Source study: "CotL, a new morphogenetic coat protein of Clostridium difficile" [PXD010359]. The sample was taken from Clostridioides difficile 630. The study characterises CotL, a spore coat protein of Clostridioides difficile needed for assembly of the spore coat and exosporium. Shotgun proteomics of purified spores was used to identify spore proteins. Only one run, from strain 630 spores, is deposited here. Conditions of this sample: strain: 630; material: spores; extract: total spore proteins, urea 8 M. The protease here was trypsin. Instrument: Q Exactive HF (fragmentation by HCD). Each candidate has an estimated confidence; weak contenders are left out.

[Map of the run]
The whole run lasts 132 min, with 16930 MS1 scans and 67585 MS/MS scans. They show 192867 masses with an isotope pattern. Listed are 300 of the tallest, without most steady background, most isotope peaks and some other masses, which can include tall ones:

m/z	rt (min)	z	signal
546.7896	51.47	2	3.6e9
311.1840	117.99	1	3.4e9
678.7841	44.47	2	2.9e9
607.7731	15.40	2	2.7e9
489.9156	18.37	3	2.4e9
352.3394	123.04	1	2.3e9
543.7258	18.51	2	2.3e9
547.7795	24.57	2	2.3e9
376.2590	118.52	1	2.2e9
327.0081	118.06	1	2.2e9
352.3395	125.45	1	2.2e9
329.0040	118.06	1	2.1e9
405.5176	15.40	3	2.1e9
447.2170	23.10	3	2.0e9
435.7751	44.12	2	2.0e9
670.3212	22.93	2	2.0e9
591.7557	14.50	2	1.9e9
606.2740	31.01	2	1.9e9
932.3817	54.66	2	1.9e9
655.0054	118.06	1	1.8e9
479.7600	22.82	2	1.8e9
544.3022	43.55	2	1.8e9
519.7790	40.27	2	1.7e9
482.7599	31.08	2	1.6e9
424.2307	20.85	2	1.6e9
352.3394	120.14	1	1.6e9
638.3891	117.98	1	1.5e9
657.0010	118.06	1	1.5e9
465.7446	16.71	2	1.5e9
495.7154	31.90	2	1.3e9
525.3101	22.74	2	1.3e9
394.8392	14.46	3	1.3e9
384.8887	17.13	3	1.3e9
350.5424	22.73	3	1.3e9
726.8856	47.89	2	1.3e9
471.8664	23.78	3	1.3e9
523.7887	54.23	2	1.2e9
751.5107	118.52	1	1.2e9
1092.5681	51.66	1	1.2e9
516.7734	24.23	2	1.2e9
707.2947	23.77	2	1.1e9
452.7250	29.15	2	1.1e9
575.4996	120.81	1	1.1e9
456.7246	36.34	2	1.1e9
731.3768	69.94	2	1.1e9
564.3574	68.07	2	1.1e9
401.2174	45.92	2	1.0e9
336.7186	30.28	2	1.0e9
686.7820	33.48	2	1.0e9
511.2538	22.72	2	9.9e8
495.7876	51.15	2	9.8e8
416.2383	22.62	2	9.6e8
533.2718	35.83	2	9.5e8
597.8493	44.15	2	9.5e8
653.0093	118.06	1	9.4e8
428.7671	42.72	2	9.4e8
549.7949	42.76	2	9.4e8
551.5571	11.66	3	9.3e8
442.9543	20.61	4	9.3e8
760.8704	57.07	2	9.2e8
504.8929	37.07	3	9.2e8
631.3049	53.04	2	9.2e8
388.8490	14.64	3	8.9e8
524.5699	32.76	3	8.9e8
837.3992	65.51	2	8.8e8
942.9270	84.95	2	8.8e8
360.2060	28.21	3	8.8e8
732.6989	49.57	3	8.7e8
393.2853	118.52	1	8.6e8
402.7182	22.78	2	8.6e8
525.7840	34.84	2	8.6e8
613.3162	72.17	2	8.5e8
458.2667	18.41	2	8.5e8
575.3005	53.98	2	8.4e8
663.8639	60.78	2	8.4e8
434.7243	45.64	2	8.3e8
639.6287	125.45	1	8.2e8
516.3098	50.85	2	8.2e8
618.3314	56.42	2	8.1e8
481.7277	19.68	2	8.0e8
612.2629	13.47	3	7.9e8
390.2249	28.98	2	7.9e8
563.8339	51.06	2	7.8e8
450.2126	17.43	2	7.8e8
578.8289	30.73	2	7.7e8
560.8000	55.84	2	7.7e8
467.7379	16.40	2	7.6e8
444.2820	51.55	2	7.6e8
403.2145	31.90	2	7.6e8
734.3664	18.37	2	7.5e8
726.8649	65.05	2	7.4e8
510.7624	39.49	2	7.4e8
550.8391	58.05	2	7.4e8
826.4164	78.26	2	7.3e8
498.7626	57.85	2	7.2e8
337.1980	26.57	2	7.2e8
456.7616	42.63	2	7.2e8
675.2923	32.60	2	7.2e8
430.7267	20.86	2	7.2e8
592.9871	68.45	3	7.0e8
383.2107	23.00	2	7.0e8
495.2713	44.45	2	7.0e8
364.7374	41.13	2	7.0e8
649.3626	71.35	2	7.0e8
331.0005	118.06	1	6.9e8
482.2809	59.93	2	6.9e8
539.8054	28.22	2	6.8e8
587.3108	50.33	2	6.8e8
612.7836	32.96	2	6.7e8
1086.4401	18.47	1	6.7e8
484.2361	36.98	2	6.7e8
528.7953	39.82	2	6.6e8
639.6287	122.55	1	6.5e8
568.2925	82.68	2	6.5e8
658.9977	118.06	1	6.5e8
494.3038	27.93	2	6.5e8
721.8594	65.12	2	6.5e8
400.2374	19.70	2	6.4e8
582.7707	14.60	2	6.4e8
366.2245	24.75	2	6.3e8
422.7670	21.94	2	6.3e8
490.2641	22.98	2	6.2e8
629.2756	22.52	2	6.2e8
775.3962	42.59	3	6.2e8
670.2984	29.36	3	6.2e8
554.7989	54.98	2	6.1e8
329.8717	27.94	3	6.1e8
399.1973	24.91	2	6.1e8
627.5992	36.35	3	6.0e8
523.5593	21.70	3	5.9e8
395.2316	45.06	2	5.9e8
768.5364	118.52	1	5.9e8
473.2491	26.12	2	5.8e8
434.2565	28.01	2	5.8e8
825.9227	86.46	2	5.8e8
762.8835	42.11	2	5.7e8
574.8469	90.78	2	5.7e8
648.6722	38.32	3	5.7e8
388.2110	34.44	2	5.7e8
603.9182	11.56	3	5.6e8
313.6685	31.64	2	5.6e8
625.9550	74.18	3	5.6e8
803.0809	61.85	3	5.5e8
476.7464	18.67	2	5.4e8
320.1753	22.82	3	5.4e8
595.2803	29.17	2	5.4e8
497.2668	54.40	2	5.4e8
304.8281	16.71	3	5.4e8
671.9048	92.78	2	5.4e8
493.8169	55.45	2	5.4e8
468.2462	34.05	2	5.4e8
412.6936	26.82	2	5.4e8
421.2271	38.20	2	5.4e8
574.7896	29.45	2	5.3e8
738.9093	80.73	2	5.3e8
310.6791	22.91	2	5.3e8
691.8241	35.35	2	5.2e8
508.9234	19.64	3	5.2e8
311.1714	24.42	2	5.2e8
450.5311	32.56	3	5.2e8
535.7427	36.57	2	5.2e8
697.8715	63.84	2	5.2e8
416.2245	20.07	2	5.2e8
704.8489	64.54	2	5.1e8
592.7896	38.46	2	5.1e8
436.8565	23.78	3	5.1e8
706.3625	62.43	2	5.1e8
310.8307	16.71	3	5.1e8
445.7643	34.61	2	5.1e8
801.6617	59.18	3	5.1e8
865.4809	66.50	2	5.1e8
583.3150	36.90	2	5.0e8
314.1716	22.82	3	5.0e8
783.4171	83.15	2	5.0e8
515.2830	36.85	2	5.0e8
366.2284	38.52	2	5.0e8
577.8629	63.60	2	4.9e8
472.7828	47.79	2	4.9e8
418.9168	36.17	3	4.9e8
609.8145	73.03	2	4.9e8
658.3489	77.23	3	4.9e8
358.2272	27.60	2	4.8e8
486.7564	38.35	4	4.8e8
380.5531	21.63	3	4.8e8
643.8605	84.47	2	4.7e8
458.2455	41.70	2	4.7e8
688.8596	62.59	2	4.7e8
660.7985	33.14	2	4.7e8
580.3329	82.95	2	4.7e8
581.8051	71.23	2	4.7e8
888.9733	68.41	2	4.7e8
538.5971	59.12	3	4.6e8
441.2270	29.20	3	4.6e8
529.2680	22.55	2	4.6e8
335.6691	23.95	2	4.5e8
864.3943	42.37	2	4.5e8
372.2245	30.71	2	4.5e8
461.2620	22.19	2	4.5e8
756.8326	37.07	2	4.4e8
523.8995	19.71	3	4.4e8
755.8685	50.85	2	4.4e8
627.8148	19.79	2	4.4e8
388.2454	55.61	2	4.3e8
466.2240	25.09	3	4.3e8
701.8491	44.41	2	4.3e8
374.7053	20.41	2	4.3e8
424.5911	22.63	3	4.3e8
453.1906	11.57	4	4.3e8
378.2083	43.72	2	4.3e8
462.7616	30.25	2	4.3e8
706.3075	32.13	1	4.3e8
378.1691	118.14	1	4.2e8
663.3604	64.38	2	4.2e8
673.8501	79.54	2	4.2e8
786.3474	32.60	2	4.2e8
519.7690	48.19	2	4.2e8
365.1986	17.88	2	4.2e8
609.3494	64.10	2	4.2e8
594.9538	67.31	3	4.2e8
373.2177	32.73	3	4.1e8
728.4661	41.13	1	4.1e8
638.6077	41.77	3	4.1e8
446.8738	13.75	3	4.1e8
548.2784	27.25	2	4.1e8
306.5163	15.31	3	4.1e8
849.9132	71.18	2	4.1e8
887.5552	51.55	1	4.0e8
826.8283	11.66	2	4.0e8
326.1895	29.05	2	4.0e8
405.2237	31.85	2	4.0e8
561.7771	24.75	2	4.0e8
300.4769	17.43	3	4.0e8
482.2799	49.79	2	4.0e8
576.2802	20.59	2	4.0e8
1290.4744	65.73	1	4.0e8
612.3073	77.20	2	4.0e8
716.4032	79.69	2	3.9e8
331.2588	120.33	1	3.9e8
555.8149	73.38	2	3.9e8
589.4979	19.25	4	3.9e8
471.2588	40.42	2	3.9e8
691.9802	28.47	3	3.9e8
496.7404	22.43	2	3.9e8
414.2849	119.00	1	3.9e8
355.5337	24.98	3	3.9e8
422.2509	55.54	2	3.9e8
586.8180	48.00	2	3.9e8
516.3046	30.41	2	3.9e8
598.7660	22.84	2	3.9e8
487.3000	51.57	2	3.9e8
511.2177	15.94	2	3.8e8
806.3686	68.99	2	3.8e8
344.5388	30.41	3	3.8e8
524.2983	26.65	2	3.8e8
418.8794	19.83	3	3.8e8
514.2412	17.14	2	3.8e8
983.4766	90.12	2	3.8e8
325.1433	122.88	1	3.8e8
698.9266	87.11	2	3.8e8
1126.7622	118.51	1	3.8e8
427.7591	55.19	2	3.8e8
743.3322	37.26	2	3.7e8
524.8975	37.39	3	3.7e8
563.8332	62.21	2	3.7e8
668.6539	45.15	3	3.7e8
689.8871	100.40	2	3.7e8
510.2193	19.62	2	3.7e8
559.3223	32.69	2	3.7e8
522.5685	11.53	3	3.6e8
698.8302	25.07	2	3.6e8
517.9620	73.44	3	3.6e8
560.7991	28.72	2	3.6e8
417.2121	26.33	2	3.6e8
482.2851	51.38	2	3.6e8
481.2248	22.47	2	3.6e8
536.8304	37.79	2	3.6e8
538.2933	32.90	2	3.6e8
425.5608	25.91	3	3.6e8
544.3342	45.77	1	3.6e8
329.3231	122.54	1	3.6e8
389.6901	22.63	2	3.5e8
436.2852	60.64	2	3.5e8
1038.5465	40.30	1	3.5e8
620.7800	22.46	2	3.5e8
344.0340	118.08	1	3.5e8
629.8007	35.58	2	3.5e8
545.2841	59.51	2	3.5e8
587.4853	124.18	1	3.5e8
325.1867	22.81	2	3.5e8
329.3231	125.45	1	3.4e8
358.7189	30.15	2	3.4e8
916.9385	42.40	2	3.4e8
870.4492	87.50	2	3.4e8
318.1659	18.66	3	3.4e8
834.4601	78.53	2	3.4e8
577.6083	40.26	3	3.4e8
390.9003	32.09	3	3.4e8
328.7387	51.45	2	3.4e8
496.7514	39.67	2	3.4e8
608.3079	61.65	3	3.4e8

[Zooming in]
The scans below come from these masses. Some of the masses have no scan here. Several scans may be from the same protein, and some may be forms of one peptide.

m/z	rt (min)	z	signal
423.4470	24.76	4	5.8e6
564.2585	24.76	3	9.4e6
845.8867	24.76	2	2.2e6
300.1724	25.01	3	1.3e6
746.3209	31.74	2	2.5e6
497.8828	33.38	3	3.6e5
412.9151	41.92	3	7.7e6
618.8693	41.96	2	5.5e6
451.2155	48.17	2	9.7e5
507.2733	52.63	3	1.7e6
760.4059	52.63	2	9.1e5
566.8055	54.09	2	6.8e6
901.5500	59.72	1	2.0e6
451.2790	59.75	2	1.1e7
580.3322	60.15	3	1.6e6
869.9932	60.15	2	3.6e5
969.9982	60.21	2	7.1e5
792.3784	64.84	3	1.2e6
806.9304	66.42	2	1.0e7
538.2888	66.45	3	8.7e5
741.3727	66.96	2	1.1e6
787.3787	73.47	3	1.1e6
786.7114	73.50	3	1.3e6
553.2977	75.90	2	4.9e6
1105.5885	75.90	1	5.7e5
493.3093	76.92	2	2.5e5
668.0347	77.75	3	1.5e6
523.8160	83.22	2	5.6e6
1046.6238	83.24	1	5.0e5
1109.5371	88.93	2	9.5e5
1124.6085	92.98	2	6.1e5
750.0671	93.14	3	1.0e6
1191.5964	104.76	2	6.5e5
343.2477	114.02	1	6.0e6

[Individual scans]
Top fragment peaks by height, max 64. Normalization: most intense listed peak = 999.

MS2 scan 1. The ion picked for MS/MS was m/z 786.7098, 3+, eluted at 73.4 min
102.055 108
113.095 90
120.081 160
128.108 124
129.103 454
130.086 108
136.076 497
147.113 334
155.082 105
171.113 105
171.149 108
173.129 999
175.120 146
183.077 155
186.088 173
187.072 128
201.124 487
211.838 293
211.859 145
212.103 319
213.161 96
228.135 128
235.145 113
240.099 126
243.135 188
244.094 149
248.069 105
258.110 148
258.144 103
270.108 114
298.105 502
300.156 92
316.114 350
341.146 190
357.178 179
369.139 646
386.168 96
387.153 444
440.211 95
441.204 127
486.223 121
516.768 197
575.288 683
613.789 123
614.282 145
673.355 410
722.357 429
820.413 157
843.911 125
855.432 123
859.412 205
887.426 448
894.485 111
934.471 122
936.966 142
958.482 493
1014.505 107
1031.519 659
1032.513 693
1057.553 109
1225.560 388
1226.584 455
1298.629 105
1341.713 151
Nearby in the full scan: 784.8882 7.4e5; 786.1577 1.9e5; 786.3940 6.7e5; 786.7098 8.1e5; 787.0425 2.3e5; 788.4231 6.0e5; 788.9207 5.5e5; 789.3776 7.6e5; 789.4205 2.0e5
What it could be:
1. EADAVVSC(cam)GQGNLVVHFPAMEK: 0.99
From: Glycine/sarcosine/betaine reductase complex,protein B, alpha and beta subunits (CD630_17400, Q186U8)
Assignments: a1 at 102.06 | F immonium at 120.08 | y1-H2O at 129.10 | y1-NH3 at 130.09 | y1 at 147.11 | b2-H2O at 183.08 | internal ADA at 258.11 | y2-H2O at 258.14 | b3-H2O at 298.11 | b3 at 316.11 | internal ADAV at 357.18 | b4-H2O at 369.14 | b4 at 387.15 | b5 at 486.22 | y5 at 575.29 | y6 at 722.36 | y15²⁺ at 843.91 | y7 at 859.41 | y16²⁺ at 887.43 | y17²⁺ at 936.97 | y8 at 958.48 | y9 at 1057.55 | y12 at 1341.71

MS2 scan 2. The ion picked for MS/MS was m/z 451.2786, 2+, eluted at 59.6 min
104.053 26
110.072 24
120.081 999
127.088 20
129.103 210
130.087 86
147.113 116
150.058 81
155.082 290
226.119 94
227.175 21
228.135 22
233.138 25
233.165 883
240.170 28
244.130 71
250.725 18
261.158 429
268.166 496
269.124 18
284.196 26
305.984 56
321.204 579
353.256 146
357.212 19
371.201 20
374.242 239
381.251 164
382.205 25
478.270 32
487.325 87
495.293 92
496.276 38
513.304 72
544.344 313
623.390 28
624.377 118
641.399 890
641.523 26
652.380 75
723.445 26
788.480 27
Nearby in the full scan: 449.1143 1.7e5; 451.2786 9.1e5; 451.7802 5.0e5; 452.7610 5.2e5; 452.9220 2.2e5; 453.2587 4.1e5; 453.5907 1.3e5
What it could be:
1. IFPGIINK: 0.99
From: Glycine/sarcosine/betaine reductase complex,protein B, alpha and beta subunits (CD630_17400, Q186U8)
Assignments: F immonium at 120.08 | internal PG-CO at 127.09 | y1-H2O at 129.10 | y1-NH3 at 130.09 | y1 at 147.11 | internal PG at 155.08 | internal II at 227.18 | internal IN at 228.14 | a2 at 233.17 | y2-NH3 at 244.13 | b2 at 261.16 | internal PGI at 268.17 | internal GII at 284.20 | y6²⁺ at 321.20 | y3-NH3 at 357.21 | y3 at 374.24 | internal PGII at 381.25 | y4 at 487.33 | internal PGIIN at 495.29 | y5 at 544.34 | b6-H2O at 623.39 | y6-NH3 at 624.38 | b6 at 641.40 | y7 at 788.48

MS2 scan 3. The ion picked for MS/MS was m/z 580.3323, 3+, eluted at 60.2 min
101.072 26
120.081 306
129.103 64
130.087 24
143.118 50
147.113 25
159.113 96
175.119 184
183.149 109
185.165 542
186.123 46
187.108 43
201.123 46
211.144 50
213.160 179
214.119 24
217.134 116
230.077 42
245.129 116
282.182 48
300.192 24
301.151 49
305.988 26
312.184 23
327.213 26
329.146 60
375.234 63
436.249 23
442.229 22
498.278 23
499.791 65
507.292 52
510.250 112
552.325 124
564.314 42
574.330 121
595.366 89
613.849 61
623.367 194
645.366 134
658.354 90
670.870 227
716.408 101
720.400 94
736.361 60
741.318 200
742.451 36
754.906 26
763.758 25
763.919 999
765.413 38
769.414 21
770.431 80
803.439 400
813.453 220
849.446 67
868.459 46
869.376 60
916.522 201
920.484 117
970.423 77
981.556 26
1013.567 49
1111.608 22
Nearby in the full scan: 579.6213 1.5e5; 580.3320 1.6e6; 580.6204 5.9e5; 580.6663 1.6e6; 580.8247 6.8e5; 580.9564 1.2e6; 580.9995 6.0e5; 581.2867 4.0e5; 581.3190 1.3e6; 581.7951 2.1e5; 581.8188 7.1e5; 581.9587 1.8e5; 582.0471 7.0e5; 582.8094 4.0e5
What it could be:
1. IVSVNVELARPGESIR: 0.99
From: Glycine/sarcosine/betaine reductase complex,protein B, alpha and beta subunits (CD630_17400, Q186U8)
Assignments: internal VS-CO at 159.11 | y1 at 175.12 | a2 at 185.17 | internal VN-CO at 186.12 | internal VS at 187.11 | internal SI at 201.12 | b2 at 213.16 | internal VN at 214.12 | b3-H2O at 282.18 | b3 at 300.19 | internal SVN at 301.15 | y3 at 375.23 | internal VNVE at 442.23 | y9²⁺ at 499.79 | y10²⁺ at 564.31 | precursor-H2O³⁺ at 574.33 | y11²⁺ at 613.85 | y6 at 658.35 | y12²⁺ at 670.87 | y13²⁺ at 720.40 | y14-H2O²⁺ at 754.91 | y14²⁺ at 763.92 | y15²⁺ at 813.45 | y8-NH3 at 868.46 | y9-NH3 at 981.56

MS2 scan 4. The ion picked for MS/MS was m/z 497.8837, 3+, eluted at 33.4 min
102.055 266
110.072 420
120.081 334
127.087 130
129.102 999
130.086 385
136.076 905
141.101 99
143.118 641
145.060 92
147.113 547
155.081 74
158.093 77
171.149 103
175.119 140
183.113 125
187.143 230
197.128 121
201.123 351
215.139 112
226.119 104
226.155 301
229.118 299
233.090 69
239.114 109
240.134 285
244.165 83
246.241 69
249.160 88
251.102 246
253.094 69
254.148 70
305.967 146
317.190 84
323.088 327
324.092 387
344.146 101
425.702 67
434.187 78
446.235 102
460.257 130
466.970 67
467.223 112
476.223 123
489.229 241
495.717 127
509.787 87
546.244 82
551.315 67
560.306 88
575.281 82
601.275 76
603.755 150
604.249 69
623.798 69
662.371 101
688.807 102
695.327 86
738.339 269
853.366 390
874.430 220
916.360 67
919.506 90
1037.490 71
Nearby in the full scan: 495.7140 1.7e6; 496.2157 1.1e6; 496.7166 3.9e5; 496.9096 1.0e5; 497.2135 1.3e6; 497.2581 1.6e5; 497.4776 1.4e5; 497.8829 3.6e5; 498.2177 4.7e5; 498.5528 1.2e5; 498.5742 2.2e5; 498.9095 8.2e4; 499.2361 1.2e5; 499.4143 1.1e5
What it could be:
1. DGIDTHDYEEAAR: 0.99
From: Glycine/sarcosine/betaine reductase complex,protein B, alpha and beta subunits (CD630_17400, Q186U8)
Assignments: E immonium at 102.06 | H immonium at 110.07 | Y immonium at 136.08 | a2 at 145.06 | y1-NH3 at 158.09 | y1 at 175.12 | y3 at 317.19 | y4 at 446.24 | internal IDTH at 467.22 | y8²⁺ at 495.72 | y9²⁺ at 546.24 | y5 at 575.28 | y10²⁺ at 603.76 | y12²⁺ at 688.81 | y6 at 738.34 | y7 at 853.37

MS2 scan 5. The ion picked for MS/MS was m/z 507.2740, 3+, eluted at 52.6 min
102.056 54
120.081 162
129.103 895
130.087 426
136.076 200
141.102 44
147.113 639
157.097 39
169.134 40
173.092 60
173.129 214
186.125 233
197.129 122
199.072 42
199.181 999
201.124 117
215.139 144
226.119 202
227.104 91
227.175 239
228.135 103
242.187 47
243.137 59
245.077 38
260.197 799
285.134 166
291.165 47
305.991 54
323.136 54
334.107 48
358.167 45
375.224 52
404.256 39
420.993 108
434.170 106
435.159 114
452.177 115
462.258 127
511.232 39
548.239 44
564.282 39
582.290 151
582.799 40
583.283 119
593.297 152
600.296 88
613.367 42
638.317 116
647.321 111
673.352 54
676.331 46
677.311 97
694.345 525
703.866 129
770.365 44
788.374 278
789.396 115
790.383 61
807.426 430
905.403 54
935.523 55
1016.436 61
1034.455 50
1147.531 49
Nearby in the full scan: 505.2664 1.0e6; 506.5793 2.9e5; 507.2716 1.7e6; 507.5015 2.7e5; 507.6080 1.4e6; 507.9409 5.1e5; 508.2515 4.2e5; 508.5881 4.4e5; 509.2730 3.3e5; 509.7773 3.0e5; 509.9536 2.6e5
What it could be:
1. LLEDNKLTMSDIK: 0.99
From: Glucokinase, ROK family (CD630_24590, Q182E6)
Assignments: E immonium at 102.06 | y1-H2O at 129.10 | y1-NH3 at 130.09 | y1 at 147.11 | internal LT-H2O at 197.13 | a2 at 199.18 | internal LT at 215.14 | b2 at 227.18 | y2-H2O at 242.19 | internal ED at 245.08 | y2 at 260.20 | internal MSD at 334.11 | y3 at 375.22 | y4 at 462.26 | y10²⁺ at 582.80 | y5 at 593.30 | y11-H2O²⁺ at 638.32 | y11²⁺ at 647.32 | y6-H2O at 676.33 | y6 at 694.35 | y12²⁺ at 703.87 | y7 at 807.43 | y8 at 935.52

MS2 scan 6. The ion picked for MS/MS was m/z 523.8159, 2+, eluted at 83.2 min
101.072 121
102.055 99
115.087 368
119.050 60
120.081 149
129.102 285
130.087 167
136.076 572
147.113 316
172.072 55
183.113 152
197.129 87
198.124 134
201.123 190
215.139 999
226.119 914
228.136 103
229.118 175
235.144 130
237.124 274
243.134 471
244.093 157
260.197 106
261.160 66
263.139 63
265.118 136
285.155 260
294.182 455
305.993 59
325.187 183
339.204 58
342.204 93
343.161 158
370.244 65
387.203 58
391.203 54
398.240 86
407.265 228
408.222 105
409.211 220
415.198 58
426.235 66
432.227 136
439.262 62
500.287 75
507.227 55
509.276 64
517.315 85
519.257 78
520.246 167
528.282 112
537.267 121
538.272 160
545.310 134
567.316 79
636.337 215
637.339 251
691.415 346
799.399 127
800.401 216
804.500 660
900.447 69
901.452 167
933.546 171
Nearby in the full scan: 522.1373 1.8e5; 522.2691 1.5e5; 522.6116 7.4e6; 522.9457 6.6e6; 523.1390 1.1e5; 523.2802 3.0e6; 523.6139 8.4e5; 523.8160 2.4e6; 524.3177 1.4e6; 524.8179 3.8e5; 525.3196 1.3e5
What it could be:
1. LELGNIFIK: 0.99
From: Glycine/sarcosine/betaine reductase complex,protein B, alpha and beta subunits (CD630_17400, Q186U8)
Assignments: E immonium at 102.06 | F immonium at 120.08 | y1-H2O at 129.10 | y1-NH3 at 130.09 | y1 at 147.11 | a2 at 215.14 | b2 at 243.13 | y2 at 260.20 | internal LGN at 285.16 | internal LGNI at 398.24 | y3 at 407.27 | internal GNIF at 432.23 | b5-H2O at 509.28 | y6 at 691.42 | y7 at 804.50 | y8 at 933.55
Looks chimeric with: LDIPQVTYVQDFK (3+), giving b2 at 229.12 | y2 at 294.18 | b3 at 342.20 | y3 at 409.21 | y4 at 537.27 | b5 at 567.32 | y5 at 636.34 | y6 at 799.40 | y7 at 900.45

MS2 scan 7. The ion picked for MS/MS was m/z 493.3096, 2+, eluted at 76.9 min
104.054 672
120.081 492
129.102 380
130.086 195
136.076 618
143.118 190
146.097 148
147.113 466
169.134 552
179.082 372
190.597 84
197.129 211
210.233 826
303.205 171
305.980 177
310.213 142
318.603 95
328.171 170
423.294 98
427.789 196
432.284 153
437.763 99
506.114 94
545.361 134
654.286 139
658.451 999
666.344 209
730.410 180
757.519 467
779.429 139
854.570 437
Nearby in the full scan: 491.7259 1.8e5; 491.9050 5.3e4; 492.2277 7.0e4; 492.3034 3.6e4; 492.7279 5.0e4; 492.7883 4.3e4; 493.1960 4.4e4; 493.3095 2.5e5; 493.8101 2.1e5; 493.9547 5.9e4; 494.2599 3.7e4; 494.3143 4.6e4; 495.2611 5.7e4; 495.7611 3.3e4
What it could be:
1. MPVLLTAIK: 0.99
From: Electron transfer flavoprotein small subunit (etfB2, Q18A02)
Assignments: M immonium at 104.05 | y1-H2O at 129.10 | y1-NH3 at 130.09 | y1 at 147.11 | internal PV-CO at 169.13 | internal PV at 197.13 | internal PVL at 310.21 | b3 at 328.17 | internal PVLL at 423.29 | y8²⁺ at 427.79 | y4 at 432.28 | y5 at 545.36 | y6 at 658.45 | y7 at 757.52 | y8 at 854.57

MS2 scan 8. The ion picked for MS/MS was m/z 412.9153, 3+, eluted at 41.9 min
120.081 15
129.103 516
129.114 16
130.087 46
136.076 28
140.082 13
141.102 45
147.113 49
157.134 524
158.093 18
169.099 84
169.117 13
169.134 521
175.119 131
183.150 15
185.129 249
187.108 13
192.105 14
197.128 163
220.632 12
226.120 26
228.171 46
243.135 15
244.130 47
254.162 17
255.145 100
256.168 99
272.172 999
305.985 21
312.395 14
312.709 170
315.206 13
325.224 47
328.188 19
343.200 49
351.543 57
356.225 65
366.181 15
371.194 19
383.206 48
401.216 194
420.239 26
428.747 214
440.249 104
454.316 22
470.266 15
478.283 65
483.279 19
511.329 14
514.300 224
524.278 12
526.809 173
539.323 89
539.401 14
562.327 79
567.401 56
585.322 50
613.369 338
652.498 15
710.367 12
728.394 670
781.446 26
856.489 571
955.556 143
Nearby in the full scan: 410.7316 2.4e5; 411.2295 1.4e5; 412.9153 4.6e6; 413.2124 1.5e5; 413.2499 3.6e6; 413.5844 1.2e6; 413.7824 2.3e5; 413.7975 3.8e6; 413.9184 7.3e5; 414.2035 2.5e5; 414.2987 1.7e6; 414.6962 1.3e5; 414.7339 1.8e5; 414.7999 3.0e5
What it could be:
1. IAPVKDVIEPR: 0.99
From: Glycine/sarcosine/betaine reductase complex,protein B, alpha and beta subunits (CD630_17400, Q186U8)
Assignments: R immonium at 129.11 | internal AP-CO at 141.10 | a2 at 157.13 | y1-NH3 at 158.09 | internal AP at 169.10 | internal PV-CO at 169.13 | y1 at 175.12 | b2 at 185.13 | y3-H2O²⁺ at 192.11 | internal PV at 197.13 | internal VK at 228.17 | internal IE at 243.14 | internal KD at 244.13 | y2-H2O at 254.16 | y2-NH3 at 255.15 | y2 at 272.17 | internal PVK at 325.22 | internal DVI at 328.19 | internal VKD at 343.20 | y9³⁺ at 351.54 | y3-H2O at 383.21 | y3 at 401.22 | y7-NH3²⁺ at 420.24 | y7²⁺ at 428.75 | internal PVKD at 440.25 | y8²⁺ at 478.28 | y4 at 514.30 | y9²⁺ at 526.81 | internal PVKDV at 539.32 | y10²⁺ at 562.33 | y5 at 613.37 | y6 at 728.39 | y7 at 856.49 | y8 at 955.56

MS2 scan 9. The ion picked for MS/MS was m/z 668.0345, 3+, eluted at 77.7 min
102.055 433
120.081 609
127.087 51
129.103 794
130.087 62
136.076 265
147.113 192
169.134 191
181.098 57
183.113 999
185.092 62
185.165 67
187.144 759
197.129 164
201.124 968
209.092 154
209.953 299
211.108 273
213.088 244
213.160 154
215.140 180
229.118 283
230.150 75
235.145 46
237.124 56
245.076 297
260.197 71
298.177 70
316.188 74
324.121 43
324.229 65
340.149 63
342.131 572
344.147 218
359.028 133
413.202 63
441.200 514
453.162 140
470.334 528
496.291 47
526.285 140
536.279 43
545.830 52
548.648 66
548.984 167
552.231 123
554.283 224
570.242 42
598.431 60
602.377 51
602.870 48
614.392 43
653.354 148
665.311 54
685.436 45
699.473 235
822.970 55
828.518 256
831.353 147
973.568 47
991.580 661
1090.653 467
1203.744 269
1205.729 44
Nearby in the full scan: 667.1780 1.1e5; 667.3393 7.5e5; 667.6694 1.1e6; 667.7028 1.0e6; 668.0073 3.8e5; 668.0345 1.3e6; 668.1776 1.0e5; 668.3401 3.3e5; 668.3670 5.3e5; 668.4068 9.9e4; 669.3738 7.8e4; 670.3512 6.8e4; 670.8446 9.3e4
What it could be:
1. EVEPDEVIVYETKPLLK at M+1: 0.99
From: Glycine/sarcosine/betaine reductase complex,protein B, alpha and beta subunits (CD630_17400, Q186U8)
Assignments: a1 at 102.06 | y1-H2O at 129.10 | y1-NH3 at 130.09 | Y immonium at 136.08 | y1 at 147.11 | internal PD-CO at 185.09 | internal VI-CO at 185.17 | y3²⁺ at 187.14 | a2 at 201.12 | b2-H2O at 211.11 | internal PD at 213.09 | internal VI at 213.16 | b2 at 229.12 | internal TK at 230.15 | internal DE at 245.08 | y2 at 260.20 | internal EPD-H2O at 324.12 | internal PLL at 324.23 | b3-H2O at 340.15 | internal EPD at 342.13 | internal DEV at 344.15 | internal VEPD at 441.20 | y4 at 470.33 | y8²⁺ at 496.29 | y9²⁺ at 545.83 | y14³⁺ at 548.65 | y14³⁺ isotope at 548.98 | b5-H2O at 552.23 | internal PDEVI at 554.28 | b5 at 570.24 | y5 at 598.43 | y10²⁺ at 602.38 | internal PDEVIV at 653.35 | y6 at 699.47 | y7 at 828.52 | y8-H2O at 973.57 | y8 at 991.58 | y9 at 1090.65 | y10 at 1203.74

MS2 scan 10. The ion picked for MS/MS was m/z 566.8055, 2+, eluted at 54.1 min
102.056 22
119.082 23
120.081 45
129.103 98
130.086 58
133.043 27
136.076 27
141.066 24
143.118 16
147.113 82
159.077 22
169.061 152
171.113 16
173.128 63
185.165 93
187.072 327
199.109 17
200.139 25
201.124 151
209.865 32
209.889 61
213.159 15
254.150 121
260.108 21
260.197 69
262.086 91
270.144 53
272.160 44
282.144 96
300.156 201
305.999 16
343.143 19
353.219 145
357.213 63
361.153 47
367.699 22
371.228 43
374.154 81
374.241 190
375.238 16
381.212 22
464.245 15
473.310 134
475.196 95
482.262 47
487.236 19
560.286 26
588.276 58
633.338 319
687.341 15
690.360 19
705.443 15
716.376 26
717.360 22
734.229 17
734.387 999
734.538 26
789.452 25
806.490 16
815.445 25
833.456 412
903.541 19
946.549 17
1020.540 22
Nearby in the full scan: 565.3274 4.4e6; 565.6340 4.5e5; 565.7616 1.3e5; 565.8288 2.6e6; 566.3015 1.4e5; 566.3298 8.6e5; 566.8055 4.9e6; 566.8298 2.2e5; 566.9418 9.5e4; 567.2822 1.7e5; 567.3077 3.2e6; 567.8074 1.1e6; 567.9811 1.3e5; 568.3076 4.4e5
What it could be:
1. EGLVTC(cam)VNLK: 0.99
From: Glucokinase, ROK family (CD630_24590, Q182E6)
Assignments: a1 at 102.06 | y1-H2O at 129.10 | y1-NH3 at 130.09 | C(cam) immonium at 133.04 | internal GL-CO at 143.12 | y1 at 147.11 | a2 at 159.08 | b2-H2O at 169.06 | internal GL at 171.11 | internal VT-CO at 173.13 | internal LV-CO at 185.17 | b2 at 187.07 | internal VT at 201.12 | internal LV at 213.16 | internal C(cam)V at 260.11 | y2 at 260.20 | internal TC(cam) at 262.09 | a3 at 272.16 | b3-H2O at 282.14 | b3 at 300.16 | internal VTC(cam)-H2O at 343.14 | y3-NH3 at 357.21 | internal VTC(cam) at 361.15 | y6²⁺ at 367.70 | internal GLVT at 371.23 | y3 at 374.24 | b4-H2O at 381.21 | y4 at 473.31 | internal TC(cam)VN at 475.20 | b5-H2O at 482.26 | internal C(cam)VNL at 487.24 | y5 at 633.34 | y6-H2O at 716.38 | y6-NH3 at 717.36 | y6 at 734.39 | y7-H2O at 815.45 | y7 at 833.46 | y8 at 946.55

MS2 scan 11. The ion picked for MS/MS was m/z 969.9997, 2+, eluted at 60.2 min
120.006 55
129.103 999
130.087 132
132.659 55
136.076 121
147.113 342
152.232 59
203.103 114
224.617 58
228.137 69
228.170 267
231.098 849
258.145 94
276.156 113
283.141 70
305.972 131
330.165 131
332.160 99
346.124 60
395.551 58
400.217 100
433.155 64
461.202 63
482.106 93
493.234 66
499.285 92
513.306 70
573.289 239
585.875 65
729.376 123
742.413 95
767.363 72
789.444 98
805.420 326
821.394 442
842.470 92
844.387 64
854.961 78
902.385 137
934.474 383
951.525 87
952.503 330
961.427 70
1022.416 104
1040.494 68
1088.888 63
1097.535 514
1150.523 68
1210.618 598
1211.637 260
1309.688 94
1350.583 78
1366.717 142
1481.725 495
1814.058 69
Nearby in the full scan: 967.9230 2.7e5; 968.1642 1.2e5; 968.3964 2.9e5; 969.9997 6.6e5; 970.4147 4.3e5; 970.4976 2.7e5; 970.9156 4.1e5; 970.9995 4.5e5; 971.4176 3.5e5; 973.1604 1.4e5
What it could be:
1. TEVKDGVLYISSEEIEK: 0.99
From: Glycine/sarcosine/betaine reductase complex,protein B, alpha and beta subunits (CD630_17400, Q186U8)
Assignments: y1-H2O at 129.10 | y1-NH3 at 130.09 | Y immonium at 136.08 | y1 at 147.11 | a2 at 203.10 | internal VK at 228.17 | b2 at 231.10 | y2-H2O at 258.15 | y2 at 276.16 | b3 at 330.17 | internal SEE at 346.12 | internal VKDG at 400.22 | internal SSEE at 433.16 | b5 at 573.29 | b7 at 729.38 | b14-NH3²⁺ at 767.36 | y14²⁺ at 805.42 | y7 at 821.39 | b8 at 842.47 | y15²⁺ at 854.96 | y8 at 934.47 | y9 at 1097.54 | y10 at 1210.62 | y11 at 1309.69 | y12 at 1366.72 | y13 at 1481.73

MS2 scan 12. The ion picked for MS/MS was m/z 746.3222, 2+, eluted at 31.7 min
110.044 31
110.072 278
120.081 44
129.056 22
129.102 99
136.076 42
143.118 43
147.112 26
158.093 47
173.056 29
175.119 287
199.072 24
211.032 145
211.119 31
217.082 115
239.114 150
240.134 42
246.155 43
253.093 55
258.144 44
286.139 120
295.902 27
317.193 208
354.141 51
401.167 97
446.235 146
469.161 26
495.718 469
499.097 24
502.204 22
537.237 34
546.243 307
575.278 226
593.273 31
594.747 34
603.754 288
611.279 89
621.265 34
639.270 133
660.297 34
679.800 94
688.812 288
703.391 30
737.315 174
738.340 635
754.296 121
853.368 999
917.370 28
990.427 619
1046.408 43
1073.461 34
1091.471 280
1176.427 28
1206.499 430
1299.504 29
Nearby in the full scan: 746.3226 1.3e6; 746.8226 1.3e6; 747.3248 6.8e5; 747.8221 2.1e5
Same neutral mass as scan 4, in a different charge state, but 2 min earlier. Shared peaks include that scan's y4, y5, y6, y7, y8²⁺, y9²⁺, y10²⁺ and y12²⁺.
What it could be:
1. DGIDTHDYEEAAR: 0.99
From: Glycine/sarcosine/betaine reductase complex,protein B, alpha and beta subunits (CD630_17400, Q186U8)
Assignments: H immonium at 110.07 | Y immonium at 136.08 | y1-NH3 at 158.09 | b2 at 173.06 | y1 at 175.12 | internal DT-H2O at 199.07 | internal TH-CO at 211.12 | internal DT at 217.08 | internal TH at 239.11 | y2 at 246.16 | internal HD at 253.09 | a3 at 258.14 | b3 at 286.14 | y3 at 317.19 | internal DTH at 354.14 | b4 at 401.17 | y4 at 446.24 | y8²⁺ at 495.72 | y9-H2O²⁺ at 537.24 | y9²⁺ at 546.24 | y5 at 575.28 | y10-H2O²⁺ at 594.75 | y10²⁺ at 603.75 | a6 at 611.28 | b6-H2O at 621.27 | b6 at 639.27 | y11²⁺ at 660.30 | y12-H2O²⁺ at 679.80 | y12²⁺ at 688.81 | precursor-H2O²⁺ at 737.32 | y6 at 738.34 | b7 at 754.30 | y7 at 853.37 | b8 at 917.37 | y8 at 990.43 | b9 at 1046.41 | y9-H2O at 1073.46 | y9 at 1091.47 | y10 at 1206.50 | b12-H2O at 1299.50

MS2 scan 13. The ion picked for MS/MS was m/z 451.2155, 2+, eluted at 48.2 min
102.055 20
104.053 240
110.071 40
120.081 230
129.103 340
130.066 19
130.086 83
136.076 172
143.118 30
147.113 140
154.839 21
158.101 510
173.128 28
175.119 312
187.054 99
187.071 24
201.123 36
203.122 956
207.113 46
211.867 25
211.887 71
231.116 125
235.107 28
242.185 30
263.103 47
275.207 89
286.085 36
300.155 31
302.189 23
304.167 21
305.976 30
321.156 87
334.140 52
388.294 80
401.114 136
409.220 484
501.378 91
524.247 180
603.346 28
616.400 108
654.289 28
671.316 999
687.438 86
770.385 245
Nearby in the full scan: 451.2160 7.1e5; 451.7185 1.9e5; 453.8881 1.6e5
What it could be:
1. MVFDAYR: 0.99
From: Glucokinase, ROK family (CD630_24590, Q182E6)
Assignments: M immonium at 104.05 | F immonium at 120.08 | Y immonium at 136.08 | y1 at 175.12 | internal DA at 187.07 | a2 at 203.12 | internal AY-CO at 207.11 | b2 at 231.12 | internal AY at 235.11 | internal FD at 263.10 | y2-NH3 at 321.16 | internal FDA at 334.14 | y3 at 409.22 | y4 at 524.25 | y5-NH3 at 654.29 | y5 at 671.32 | y6 at 770.39

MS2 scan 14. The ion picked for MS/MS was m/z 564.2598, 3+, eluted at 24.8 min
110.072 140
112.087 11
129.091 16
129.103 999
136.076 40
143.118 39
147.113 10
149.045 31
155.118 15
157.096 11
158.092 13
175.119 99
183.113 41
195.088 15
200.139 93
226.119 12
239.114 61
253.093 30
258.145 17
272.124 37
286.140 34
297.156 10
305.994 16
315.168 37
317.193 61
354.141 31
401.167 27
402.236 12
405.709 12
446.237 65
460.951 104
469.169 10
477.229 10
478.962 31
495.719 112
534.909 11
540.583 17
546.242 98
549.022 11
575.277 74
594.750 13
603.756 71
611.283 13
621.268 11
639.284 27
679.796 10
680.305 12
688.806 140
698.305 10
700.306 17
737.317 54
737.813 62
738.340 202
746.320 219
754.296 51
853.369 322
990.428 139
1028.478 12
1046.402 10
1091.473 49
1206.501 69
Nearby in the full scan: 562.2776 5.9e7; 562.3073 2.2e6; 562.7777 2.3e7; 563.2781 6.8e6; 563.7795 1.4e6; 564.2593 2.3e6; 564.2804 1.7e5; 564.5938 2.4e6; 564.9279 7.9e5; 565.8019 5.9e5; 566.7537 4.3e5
Compared with scan 12, this peptide measures about 199.13 Da heavier. The peaks in common include that scan's y7, y8, y8²⁺, y9, y9²⁺, y10, y10²⁺ and y12²⁺.
What it could be:
1. AKDGIDTHDYEEAAR: 0.99
From: Glycine/sarcosine/betaine reductase complex,protein B, alpha and beta subunits (CD630_17400, Q186U8)
Assignments: H immonium at 110.07 | R-NH3 immonium at 112.09 | Y immonium at 136.08 | y1-NH3 at 158.09 | y1 at 175.12 | b2-NH3 at 183.11 | b2 at 200.14 | internal TH at 239.11 | internal HD at 253.09 | internal EAA at 272.12 | internal DGI at 286.14 | b3-H2O at 297.16 | b3 at 315.17 | y3 at 317.19 | internal DTH at 354.14 | internal DGID at 401.17 | y4 at 446.24 | internal DTHD at 469.17 | y8²⁺ at 495.72 | y14³⁺ at 540.58 | y9²⁺ at 546.24 | y5 at 575.28 | y10-H2O²⁺ at 594.75 | y10²⁺ at 603.76 | y12-H2O²⁺ at 679.80 | y12²⁺ at 688.81 | y13-H2O²⁺ at 737.32 | y13-NH3²⁺ at 737.81 | y6 at 738.34 | y13²⁺ at 746.32 | y7 at 853.37 | y8 at 990.43 | y9 at 1091.47 | y10 at 1206.50

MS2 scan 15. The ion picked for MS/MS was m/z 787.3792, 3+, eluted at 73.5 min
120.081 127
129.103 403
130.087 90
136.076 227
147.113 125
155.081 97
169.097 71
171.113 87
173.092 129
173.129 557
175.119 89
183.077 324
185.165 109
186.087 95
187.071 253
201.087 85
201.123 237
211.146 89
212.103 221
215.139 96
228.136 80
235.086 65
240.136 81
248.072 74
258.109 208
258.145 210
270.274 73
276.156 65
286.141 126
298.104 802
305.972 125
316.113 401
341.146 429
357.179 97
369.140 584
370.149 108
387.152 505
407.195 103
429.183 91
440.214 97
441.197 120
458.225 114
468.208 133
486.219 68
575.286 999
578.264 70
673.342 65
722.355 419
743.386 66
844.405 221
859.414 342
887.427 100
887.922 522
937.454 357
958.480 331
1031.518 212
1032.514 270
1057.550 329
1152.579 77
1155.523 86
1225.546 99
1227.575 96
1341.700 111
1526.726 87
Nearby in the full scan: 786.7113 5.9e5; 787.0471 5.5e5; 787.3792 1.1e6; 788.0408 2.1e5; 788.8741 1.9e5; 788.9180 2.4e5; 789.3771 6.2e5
What it could be:
1. EADAVVSC(cam)GQ(deam)GNLVVHFPAMEK at M+1: 0.65
2. EADAVVSC(cam)GQGN(deam)LVVHFPAMEK at M+1: 0.20
From: Glycine/sarcosine/betaine reductase complex,protein B, alpha and beta subunits (CD630_17400, Q186U8)
Assignments under the best match: F immonium at 120.08 | y1-H2O at 129.10 | y1-NH3 at 130.09 | y1 at 147.11 | internal PA at 169.10 | internal AV at 171.11 | a2 at 173.09 | b2-H2O at 183.08 | internal AD at 187.07 | b2 at 201.09 | internal NL at 228.14 | internal SC(cam) at 248.07 | internal ADA at 258.11 | y2-H2O at 258.15 | y2 at 276.16 | internal DAV at 286.14 | b3-H2O at 298.10 | b3 at 316.11 | internal ADAV at 357.18 | b4-H2O at 369.14 | b4 at 387.15 | y3 at 407.20 | internal PAME at 429.18 | a5 at 458.23 | b5-H2O at 468.21 | b5 at 486.22 | y5 at 575.29 | y6 at 722.36 | y15²⁺ at 844.41 | y7 at 859.41 | y16²⁺ at 887.92 | y17²⁺ at 937.45 | y8 at 958.48 | y9 at 1057.55 | y12 at 1341.70

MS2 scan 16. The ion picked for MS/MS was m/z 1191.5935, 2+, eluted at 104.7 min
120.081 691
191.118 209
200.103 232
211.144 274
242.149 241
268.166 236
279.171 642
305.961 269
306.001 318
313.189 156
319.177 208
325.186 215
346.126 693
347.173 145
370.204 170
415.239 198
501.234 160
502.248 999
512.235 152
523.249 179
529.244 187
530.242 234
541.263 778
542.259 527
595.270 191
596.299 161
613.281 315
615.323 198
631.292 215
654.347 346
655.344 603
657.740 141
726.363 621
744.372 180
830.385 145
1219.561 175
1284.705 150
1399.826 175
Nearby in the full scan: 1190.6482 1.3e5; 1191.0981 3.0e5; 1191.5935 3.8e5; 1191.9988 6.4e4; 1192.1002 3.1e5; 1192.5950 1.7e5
What it could be:
1. TEDIATITC(cam)ATLGSDAGIIGAAFL at M+1: 0.60
From: Glucokinase, ROK family (CD630_24590, Q182E6), if the peptide is right
Assignments: F immonium at 120.08 | internal GAA at 200.10 | internal AGI at 242.15 | y2 at 279.17 | internal IGAA at 313.19 | b3 at 346.13 | internal GAAF at 347.17 | a5 at 502.25 | b5-H2O at 512.24 | b5 at 530.24 | b6-H2O at 613.28 | b6 at 631.29 | b7-H2O at 726.36 | b7 at 744.37

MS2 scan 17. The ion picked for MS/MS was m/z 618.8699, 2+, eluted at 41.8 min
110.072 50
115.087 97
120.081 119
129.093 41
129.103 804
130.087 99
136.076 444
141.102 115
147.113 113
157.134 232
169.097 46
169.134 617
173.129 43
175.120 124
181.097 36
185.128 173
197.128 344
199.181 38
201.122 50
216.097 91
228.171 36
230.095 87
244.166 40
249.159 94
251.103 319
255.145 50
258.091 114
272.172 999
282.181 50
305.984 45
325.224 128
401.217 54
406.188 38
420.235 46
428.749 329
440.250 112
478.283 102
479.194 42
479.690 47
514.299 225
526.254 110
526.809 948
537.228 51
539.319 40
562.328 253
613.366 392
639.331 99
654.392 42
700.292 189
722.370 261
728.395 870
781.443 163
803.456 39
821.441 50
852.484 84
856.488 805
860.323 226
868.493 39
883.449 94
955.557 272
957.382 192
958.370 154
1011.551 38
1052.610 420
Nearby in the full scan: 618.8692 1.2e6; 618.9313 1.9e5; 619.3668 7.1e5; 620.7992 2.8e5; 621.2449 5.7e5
Same neutral mass as scan 8, at another charge and at about the same time. Recurring here: scan 8's y5, y6, y7, y7²⁺, y8, y8²⁺, y9²⁺ and y10²⁺.
What it could be:
1. IAPVKDVIEPR: 0.99
From: Glycine/sarcosine/betaine reductase complex,protein B, alpha and beta subunits (CD630_17400, Q186U8)
Assignments: internal AP-CO at 141.10 | a2 at 157.13 | internal AP at 169.10 | internal PV-CO at 169.13 | y1 at 175.12 | b2 at 185.13 | internal PV at 197.13 | internal VK at 228.17 | y2-NH3 at 255.15 | y2 at 272.17 | b3 at 282.18 | internal PVK at 325.22 | y3 at 401.22 | y7-NH3²⁺ at 420.24 | y7²⁺ at 428.75 | internal PVKD at 440.25 | y8²⁺ at 478.28 | y4 at 514.30 | y9²⁺ at 526.81 | internal PVKDV at 539.32 | y10²⁺ at 562.33 | y5 at 613.37 | y6 at 728.40 | y7 at 856.49 | y8 at 955.56 | y9 at 1052.61

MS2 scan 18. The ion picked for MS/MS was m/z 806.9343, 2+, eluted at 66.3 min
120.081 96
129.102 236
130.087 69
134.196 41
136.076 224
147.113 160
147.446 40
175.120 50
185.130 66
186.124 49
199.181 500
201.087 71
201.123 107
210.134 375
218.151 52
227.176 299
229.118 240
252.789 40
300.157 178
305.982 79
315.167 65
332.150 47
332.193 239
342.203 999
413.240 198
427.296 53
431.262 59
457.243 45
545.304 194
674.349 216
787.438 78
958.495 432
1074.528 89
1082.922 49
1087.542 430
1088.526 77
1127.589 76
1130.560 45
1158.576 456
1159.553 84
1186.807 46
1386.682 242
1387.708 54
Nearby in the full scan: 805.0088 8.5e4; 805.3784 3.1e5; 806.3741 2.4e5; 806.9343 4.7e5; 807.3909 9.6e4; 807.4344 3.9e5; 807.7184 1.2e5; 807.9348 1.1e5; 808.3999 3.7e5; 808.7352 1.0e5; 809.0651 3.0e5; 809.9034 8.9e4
What it could be:
1. ILDLAEGNLENVNAK: 0.99
From: Glucokinase, ROK family (CD630_24590, Q182E6)
Assignments: y1-H2O at 129.10 | y1-NH3 at 130.09 | y1 at 147.11 | internal LA at 185.13 | a2 at 199.18 | internal AE at 201.09 | y2-NH3 at 201.12 | y2 at 218.15 | b2 at 227.18 | internal LD at 229.12 | internal DLA at 300.16 | y3-NH3 at 315.17 | y3 at 332.19 | b3 at 342.20 | internal LDLA at 413.24 | y4 at 431.26 | y5 at 545.30 | y6 at 674.35 | y7 at 787.44 | y9 at 958.50 | y10 at 1087.54 | y11 at 1158.58 | y13 at 1386.68

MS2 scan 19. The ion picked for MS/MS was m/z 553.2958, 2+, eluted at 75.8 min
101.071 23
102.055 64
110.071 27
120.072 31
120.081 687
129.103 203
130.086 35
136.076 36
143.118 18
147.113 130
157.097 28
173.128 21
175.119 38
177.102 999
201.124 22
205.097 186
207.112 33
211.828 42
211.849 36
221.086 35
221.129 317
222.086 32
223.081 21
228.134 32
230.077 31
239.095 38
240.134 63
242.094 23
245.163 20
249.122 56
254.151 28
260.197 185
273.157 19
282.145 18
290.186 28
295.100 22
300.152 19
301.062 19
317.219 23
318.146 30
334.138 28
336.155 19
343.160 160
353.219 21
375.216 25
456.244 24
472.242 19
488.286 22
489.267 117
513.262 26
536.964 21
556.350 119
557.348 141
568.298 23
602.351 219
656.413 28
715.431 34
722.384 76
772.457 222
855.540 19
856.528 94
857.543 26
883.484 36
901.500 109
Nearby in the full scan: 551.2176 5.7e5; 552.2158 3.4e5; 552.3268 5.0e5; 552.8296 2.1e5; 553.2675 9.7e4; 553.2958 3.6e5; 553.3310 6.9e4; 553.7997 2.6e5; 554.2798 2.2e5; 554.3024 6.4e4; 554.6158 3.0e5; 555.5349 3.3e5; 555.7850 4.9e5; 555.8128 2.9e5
What it could be:
1. GFEGILNDIK: 0.99
From: Glucokinase, ROK family (CD630_24590, Q182E6)
Assignments: E immonium at 102.06 | F immonium at 120.08 | y1-H2O at 129.10 | y1-NH3 at 130.09 | y1 at 147.11 | a2 at 177.10 | b2 at 205.10 | internal LN at 228.13 | internal ND at 230.08 | y2 at 260.20 | b3 at 334.14 | internal LND at 343.16 | internal ILND at 456.24 | y4-NH3 at 472.24 | y4 at 489.27 | y5 at 602.35 | y6 at 715.43 | y7 at 772.46 | y8-H2O at 883.48 | y8 at 901.50

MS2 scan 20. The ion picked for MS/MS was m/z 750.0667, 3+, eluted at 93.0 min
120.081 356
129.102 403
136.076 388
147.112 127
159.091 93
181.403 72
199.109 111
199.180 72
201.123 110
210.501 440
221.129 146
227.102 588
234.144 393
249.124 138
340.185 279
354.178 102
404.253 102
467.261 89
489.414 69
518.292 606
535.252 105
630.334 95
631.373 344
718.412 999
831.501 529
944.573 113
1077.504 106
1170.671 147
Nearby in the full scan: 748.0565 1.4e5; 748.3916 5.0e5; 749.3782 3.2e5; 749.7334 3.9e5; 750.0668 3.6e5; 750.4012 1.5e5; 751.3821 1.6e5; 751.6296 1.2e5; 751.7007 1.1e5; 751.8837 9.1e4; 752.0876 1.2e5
What it could be:
1. TFANTINSLDPEIISIGGGISK at M+1: 0.98
From: Glucokinase, ROK family (CD630_24590, Q182E6)
Assignments: F immonium at 120.08 | y1-H2O at 129.10 | y1 at 147.11 | internal PE-CO at 199.11 | internal SL at 201.12 | a2 at 221.13 | internal PE at 227.10 | y2 at 234.14 | b2 at 249.12 | internal PEI at 340.19 | y4 at 404.25 | y6 at 518.29 | b5 at 535.25 | b6-H2O at 630.33 | y7 at 631.37 | y8 at 718.41 | y9 at 831.50 | y10 at 944.57 | b10 at 1077.50 | y12 at 1170.67

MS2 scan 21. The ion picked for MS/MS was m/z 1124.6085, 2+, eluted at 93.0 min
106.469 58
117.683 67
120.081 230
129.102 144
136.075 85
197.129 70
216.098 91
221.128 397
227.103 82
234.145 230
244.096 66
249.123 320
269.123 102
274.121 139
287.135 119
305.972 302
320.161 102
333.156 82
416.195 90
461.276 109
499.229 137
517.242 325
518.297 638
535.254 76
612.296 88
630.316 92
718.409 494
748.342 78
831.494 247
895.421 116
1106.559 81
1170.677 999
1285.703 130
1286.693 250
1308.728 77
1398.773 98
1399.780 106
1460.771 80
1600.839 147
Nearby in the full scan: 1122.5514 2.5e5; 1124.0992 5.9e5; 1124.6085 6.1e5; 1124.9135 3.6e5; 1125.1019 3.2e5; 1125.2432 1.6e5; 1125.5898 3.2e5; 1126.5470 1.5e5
What it could be:
1. TFANTINSLDPEIISIGGGISK at M+1: 0.55
2. TFANTIN(deam)SLDPEIISIGGGISK: 0.35
Deamidation and a 13C precursor both add about 1 Da.
From: Glucokinase, ROK family (CD630_24590, Q182E6)
Assignments under the best match: F immonium at 120.08 | y1-H2O at 129.10 | internal NT at 216.10 | a2 at 221.13 | internal PE at 227.10 | y2 at 234.15 | b2 at 249.12 | internal ANT-H2O at 269.12 | internal ANT at 287.14 | b3 at 320.16 | internal FAN at 333.16 | b4-H2O at 416.20 | y5 at 461.28 | b5-H2O at 517.24 | y6 at 518.30 | b5 at 535.25 | b6-H2O at 630.32 | y8 at 718.41 | y9 at 831.49 | y12 at 1170.68 | y13 at 1285.70 | y14 at 1398.77 | y14 isotope at 1399.78

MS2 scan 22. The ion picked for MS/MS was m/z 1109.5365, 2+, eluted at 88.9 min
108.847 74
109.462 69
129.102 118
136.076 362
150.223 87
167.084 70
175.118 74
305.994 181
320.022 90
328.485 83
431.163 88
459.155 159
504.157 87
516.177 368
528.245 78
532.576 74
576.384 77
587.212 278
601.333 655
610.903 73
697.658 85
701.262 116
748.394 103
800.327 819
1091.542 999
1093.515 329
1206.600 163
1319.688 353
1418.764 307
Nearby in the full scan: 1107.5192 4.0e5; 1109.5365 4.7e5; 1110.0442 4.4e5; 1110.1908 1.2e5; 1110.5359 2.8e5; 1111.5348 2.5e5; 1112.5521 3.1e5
What it could be:
1. C(pyrocam)SEVGANVVLITDEFPGKDGK: 0.70
From: Glycine/sarcosine/betaine reductase complex,protein B, alpha and beta subunits (CD630_17400, Q186U8), if the peptide is right
Assignments: y1-H2O at 129.10 | a4 at 431.16 | b4 at 459.16 | b5 at 516.18 | b6 at 587.21 | y6 at 601.33 | b7 at 701.26 | y7 at 748.39 | b8 at 800.33 | y10 at 1093.52 | y11 at 1206.60 | y12 at 1319.69 | y13 at 1418.76

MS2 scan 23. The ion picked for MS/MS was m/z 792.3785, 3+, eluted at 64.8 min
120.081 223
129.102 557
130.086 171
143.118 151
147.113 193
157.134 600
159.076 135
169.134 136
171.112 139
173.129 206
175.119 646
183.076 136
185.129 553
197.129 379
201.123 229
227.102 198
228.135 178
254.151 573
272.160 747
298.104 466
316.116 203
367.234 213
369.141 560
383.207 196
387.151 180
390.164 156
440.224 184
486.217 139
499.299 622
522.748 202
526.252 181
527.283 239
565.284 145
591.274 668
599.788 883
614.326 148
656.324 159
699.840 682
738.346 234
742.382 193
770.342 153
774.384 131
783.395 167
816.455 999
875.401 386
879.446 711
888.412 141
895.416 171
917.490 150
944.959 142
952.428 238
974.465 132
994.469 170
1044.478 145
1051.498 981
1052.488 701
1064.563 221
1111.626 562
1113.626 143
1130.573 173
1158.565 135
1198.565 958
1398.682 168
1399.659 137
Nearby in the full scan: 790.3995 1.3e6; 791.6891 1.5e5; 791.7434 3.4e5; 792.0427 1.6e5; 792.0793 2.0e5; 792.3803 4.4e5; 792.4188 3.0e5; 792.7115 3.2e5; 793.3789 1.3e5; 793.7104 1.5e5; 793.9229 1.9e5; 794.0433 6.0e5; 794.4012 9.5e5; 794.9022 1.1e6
What it could be:
1. EADAVVSC(cam)GQGNLVVHFPAM(ox)EK at M+1: 0.90
From: Glycine/sarcosine/betaine reductase complex,protein B, alpha and beta subunits (CD630_17400, Q186U8)
Assignments: F immonium at 120.08 | y1-H2O at 129.10 | y1-NH3 at 130.09 | y1 at 147.11 | b2-H2O at 183.08 | b3-H2O at 298.10 | b3 at 316.12 | b4-H2O at 369.14 | b4 at 387.15 | b5 at 486.22 | y5-CH4SO at 527.28 | y5 at 591.27 | y6 at 738.35 | y7 at 875.40 | y16²⁺ at 895.42 | y17²⁺ at 944.96 | y8 at 974.47

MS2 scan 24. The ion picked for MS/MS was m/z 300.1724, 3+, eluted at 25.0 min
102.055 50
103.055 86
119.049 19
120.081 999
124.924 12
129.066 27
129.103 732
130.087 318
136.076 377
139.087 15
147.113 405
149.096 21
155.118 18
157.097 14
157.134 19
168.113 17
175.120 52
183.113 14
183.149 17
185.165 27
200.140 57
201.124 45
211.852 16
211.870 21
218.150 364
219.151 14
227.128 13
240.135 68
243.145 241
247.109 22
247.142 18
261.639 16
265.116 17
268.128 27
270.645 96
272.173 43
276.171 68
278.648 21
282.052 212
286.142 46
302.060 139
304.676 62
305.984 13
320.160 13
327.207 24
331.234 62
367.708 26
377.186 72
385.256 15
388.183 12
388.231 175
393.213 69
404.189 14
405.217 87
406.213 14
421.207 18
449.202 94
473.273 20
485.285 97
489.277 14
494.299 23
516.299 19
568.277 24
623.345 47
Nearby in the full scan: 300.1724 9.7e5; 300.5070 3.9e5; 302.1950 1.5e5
What it could be:
1. FKEYLAK: 0.98
From: Glucokinase, ROK family (CD630_24590, Q182E6)
Assignments: E immonium at 102.06 | F immonium at 120.08 | y1-H2O at 129.10 | y1-NH3 at 130.09 | Y immonium at 136.08 | y1 at 147.11 | y2-H2O at 200.14 | y2-NH3 at 201.12 | y2 at 218.15 | b2 at 276.17 | y3 at 331.23 | y6-NH3²⁺ at 367.71 | b3-NH3 at 388.18 | b3 at 405.22 | internal KEY at 421.21 | y4 at 494.30 | b4 at 568.28 | y5 at 623.35

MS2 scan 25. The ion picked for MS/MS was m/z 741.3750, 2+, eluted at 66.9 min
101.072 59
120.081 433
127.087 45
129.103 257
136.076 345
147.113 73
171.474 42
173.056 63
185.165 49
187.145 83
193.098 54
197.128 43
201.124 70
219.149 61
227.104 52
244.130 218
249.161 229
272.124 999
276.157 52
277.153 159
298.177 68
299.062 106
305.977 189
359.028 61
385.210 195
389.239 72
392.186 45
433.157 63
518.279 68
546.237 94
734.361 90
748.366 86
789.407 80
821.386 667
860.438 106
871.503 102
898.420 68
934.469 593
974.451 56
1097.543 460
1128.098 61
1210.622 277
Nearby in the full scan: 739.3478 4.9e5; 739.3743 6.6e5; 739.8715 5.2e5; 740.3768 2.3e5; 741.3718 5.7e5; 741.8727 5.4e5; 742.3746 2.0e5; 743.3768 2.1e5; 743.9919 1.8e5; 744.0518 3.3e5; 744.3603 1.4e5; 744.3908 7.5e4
Compared with scan 11, this peptide measures about 457.25 Da lighter. The peaks in common include scan 11's y1, y2, y7, y8, y9 and y10. Shifted by that mass: scan 11's b7 to 272.12 (b3 here).
What it could be:
1. DGVLYISSEEIEK: 0.99
From: Glycine/sarcosine/betaine reductase complex,protein B, alpha and beta subunits (CD630_17400, Q186U8)
Assignments: y1-H2O at 129.10 | Y immonium at 136.08 | y1 at 147.11 | b2 at 173.06 | internal IS at 201.12 | a3 at 244.13 | internal LY-CO at 249.16 | b3 at 272.12 | y2 at 276.16 | internal LY at 277.15 | b4 at 385.21 | y3 at 389.24 | internal SSEE at 433.16 | y4 at 518.28 | y6 at 734.36 | y7 at 821.39 | y8 at 934.47 | y9 at 1097.54 | y10 at 1210.62

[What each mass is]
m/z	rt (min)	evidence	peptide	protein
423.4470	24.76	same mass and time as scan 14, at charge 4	AKDGIDTHDYEEAAR	Glycine/sarcosine/betaine reductase complex,protein B, alpha and beta subunits (Q186U8)
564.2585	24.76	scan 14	AKDGIDTHDYEEAAR	Glycine/sarcosine/betaine reductase complex,protein B, alpha and beta subunits (Q186U8)
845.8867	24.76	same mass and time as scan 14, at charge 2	AKDGIDTHDYEEAAR	Glycine/sarcosine/betaine reductase complex,protein B, alpha and beta subunits (Q186U8)
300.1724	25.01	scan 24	FKEYLAK	Glucokinase, ROK family (Q182E6)
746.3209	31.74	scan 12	DGIDTHDYEEAAR	Glycine/sarcosine/betaine reductase complex,protein B, alpha and beta subunits (Q186U8)
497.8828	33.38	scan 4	DGIDTHDYEEAAR	Glycine/sarcosine/betaine reductase complex,protein B, alpha and beta subunits (Q186U8)
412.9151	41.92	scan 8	IAPVKDVIEPR	Glycine/sarcosine/betaine reductase complex,protein B, alpha and beta subunits (Q186U8)
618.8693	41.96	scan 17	IAPVKDVIEPR	Glycine/sarcosine/betaine reductase complex,protein B, alpha and beta subunits (Q186U8)
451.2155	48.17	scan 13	MVFDAYR	Glucokinase, ROK family (Q182E6)
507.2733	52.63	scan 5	LLEDNKLTMSDIK	Glucokinase, ROK family (Q182E6)
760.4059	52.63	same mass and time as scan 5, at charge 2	LLEDNKLTMSDIK	Glucokinase, ROK family (Q182E6)
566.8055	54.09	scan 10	EGLVTC(cam)VNLK	Glucokinase, ROK family (Q182E6)
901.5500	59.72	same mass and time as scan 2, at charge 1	IFPGIINK	Glycine/sarcosine/betaine reductase complex,protein B, alpha and beta subunits (Q186U8)
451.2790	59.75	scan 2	IFPGIINK	Glycine/sarcosine/betaine reductase complex,protein B, alpha and beta subunits (Q186U8)
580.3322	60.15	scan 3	IVSVNVELARPGESIR	Glycine/sarcosine/betaine reductase complex,protein B, alpha and beta subunits (Q186U8)
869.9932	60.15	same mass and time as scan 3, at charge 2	IVSVNVELARPGESIR	Glycine/sarcosine/betaine reductase complex,protein B, alpha and beta subunits (Q186U8)
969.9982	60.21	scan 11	TEVKDGVLYISSEEIEK	Glycine/sarcosine/betaine reductase complex,protein B, alpha and beta subunits (Q186U8)
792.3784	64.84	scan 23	EADAVVSC(cam)GQGNLVVHFPAM(ox)EK at M+1	Glycine/sarcosine/betaine reductase complex,protein B, alpha and beta subunits (Q186U8)
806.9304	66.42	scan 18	ILDLAEGNLENVNAK	Glucokinase, ROK family (Q182E6)
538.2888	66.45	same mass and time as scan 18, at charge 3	ILDLAEGNLENVNAK	Glucokinase, ROK family (Q182E6)
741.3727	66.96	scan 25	DGVLYISSEEIEK	Glycine/sarcosine/betaine reductase complex,protein B, alpha and beta subunits (Q186U8)
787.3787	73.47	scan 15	EADAVVSC(cam)GQ(deam)GNLVVHFPAMEK at M+1 (uncertain)	Glycine/sarcosine/betaine reductase complex,protein B, alpha and beta subunits (Q186U8)
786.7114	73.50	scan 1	EADAVVSC(cam)GQGNLVVHFPAMEK	Glycine/sarcosine/betaine reductase complex,protein B, alpha and beta subunits (Q186U8)
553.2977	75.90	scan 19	GFEGILNDIK	Glucokinase, ROK family (Q182E6)
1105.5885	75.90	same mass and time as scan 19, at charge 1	GFEGILNDIK	Glucokinase, ROK family (Q182E6)
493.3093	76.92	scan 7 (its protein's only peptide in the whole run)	MPVLLTAIK	etfB2 (rests on one peptide)
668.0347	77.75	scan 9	EVEPDEVIVYETKPLLK at M+1	Glycine/sarcosine/betaine reductase complex,protein B, alpha and beta subunits (Q186U8)
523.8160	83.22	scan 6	LELGNIFIK	Glycine/sarcosine/betaine reductase complex,protein B, alpha and beta subunits (Q186U8)
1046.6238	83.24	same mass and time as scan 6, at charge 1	LELGNIFIK	Glycine/sarcosine/betaine reductase complex,protein B, alpha and beta subunits (Q186U8)
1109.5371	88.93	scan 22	C(pyrocam)SEVGANVVLITDEFPGKDGK (uncertain)	Glycine/sarcosine/betaine reductase complex,protein B, alpha and beta subunits (Q186U8), if the peptide is right
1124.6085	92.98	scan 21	TFANTINSLDPEIISIGGGISK at M+1 (uncertain)	Glucokinase, ROK family (Q182E6)
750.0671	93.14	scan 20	TFANTINSLDPEIISIGGGISK at M+1	Glucokinase, ROK family (Q182E6)
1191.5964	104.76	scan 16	TEDIATITC(cam)ATLGSDAGIIGAAFL at M+1 (uncertain)	Glucokinase, ROK family (Q182E6), if the peptide is right
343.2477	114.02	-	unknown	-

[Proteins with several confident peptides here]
- Scans 1, 2, 3, 4, 6, 8, 9, 11, 12, 14, 15, 17, 23 and 25: 10 peptides of Glycine/sarcosine/betaine reductase complex,protein B, alpha and beta subunits (CD630_17400, Q186U8). These scans cover residues 3-11, 19-35, 43-69, 78-85, 140-154, 170-186 and 358-379 of its 428 residues. Scan 22 may belong here too.
- Scans 5, 10, 13, 18, 19, 20, 21 and 24: 7 peptides of Glucokinase, ROK family (CD630_24590, Q182E6). These scans cover residues 37-46, 52-64, 77-86, 205-226 and 239-267 of its 311 residues. Scan 16 may belong here too.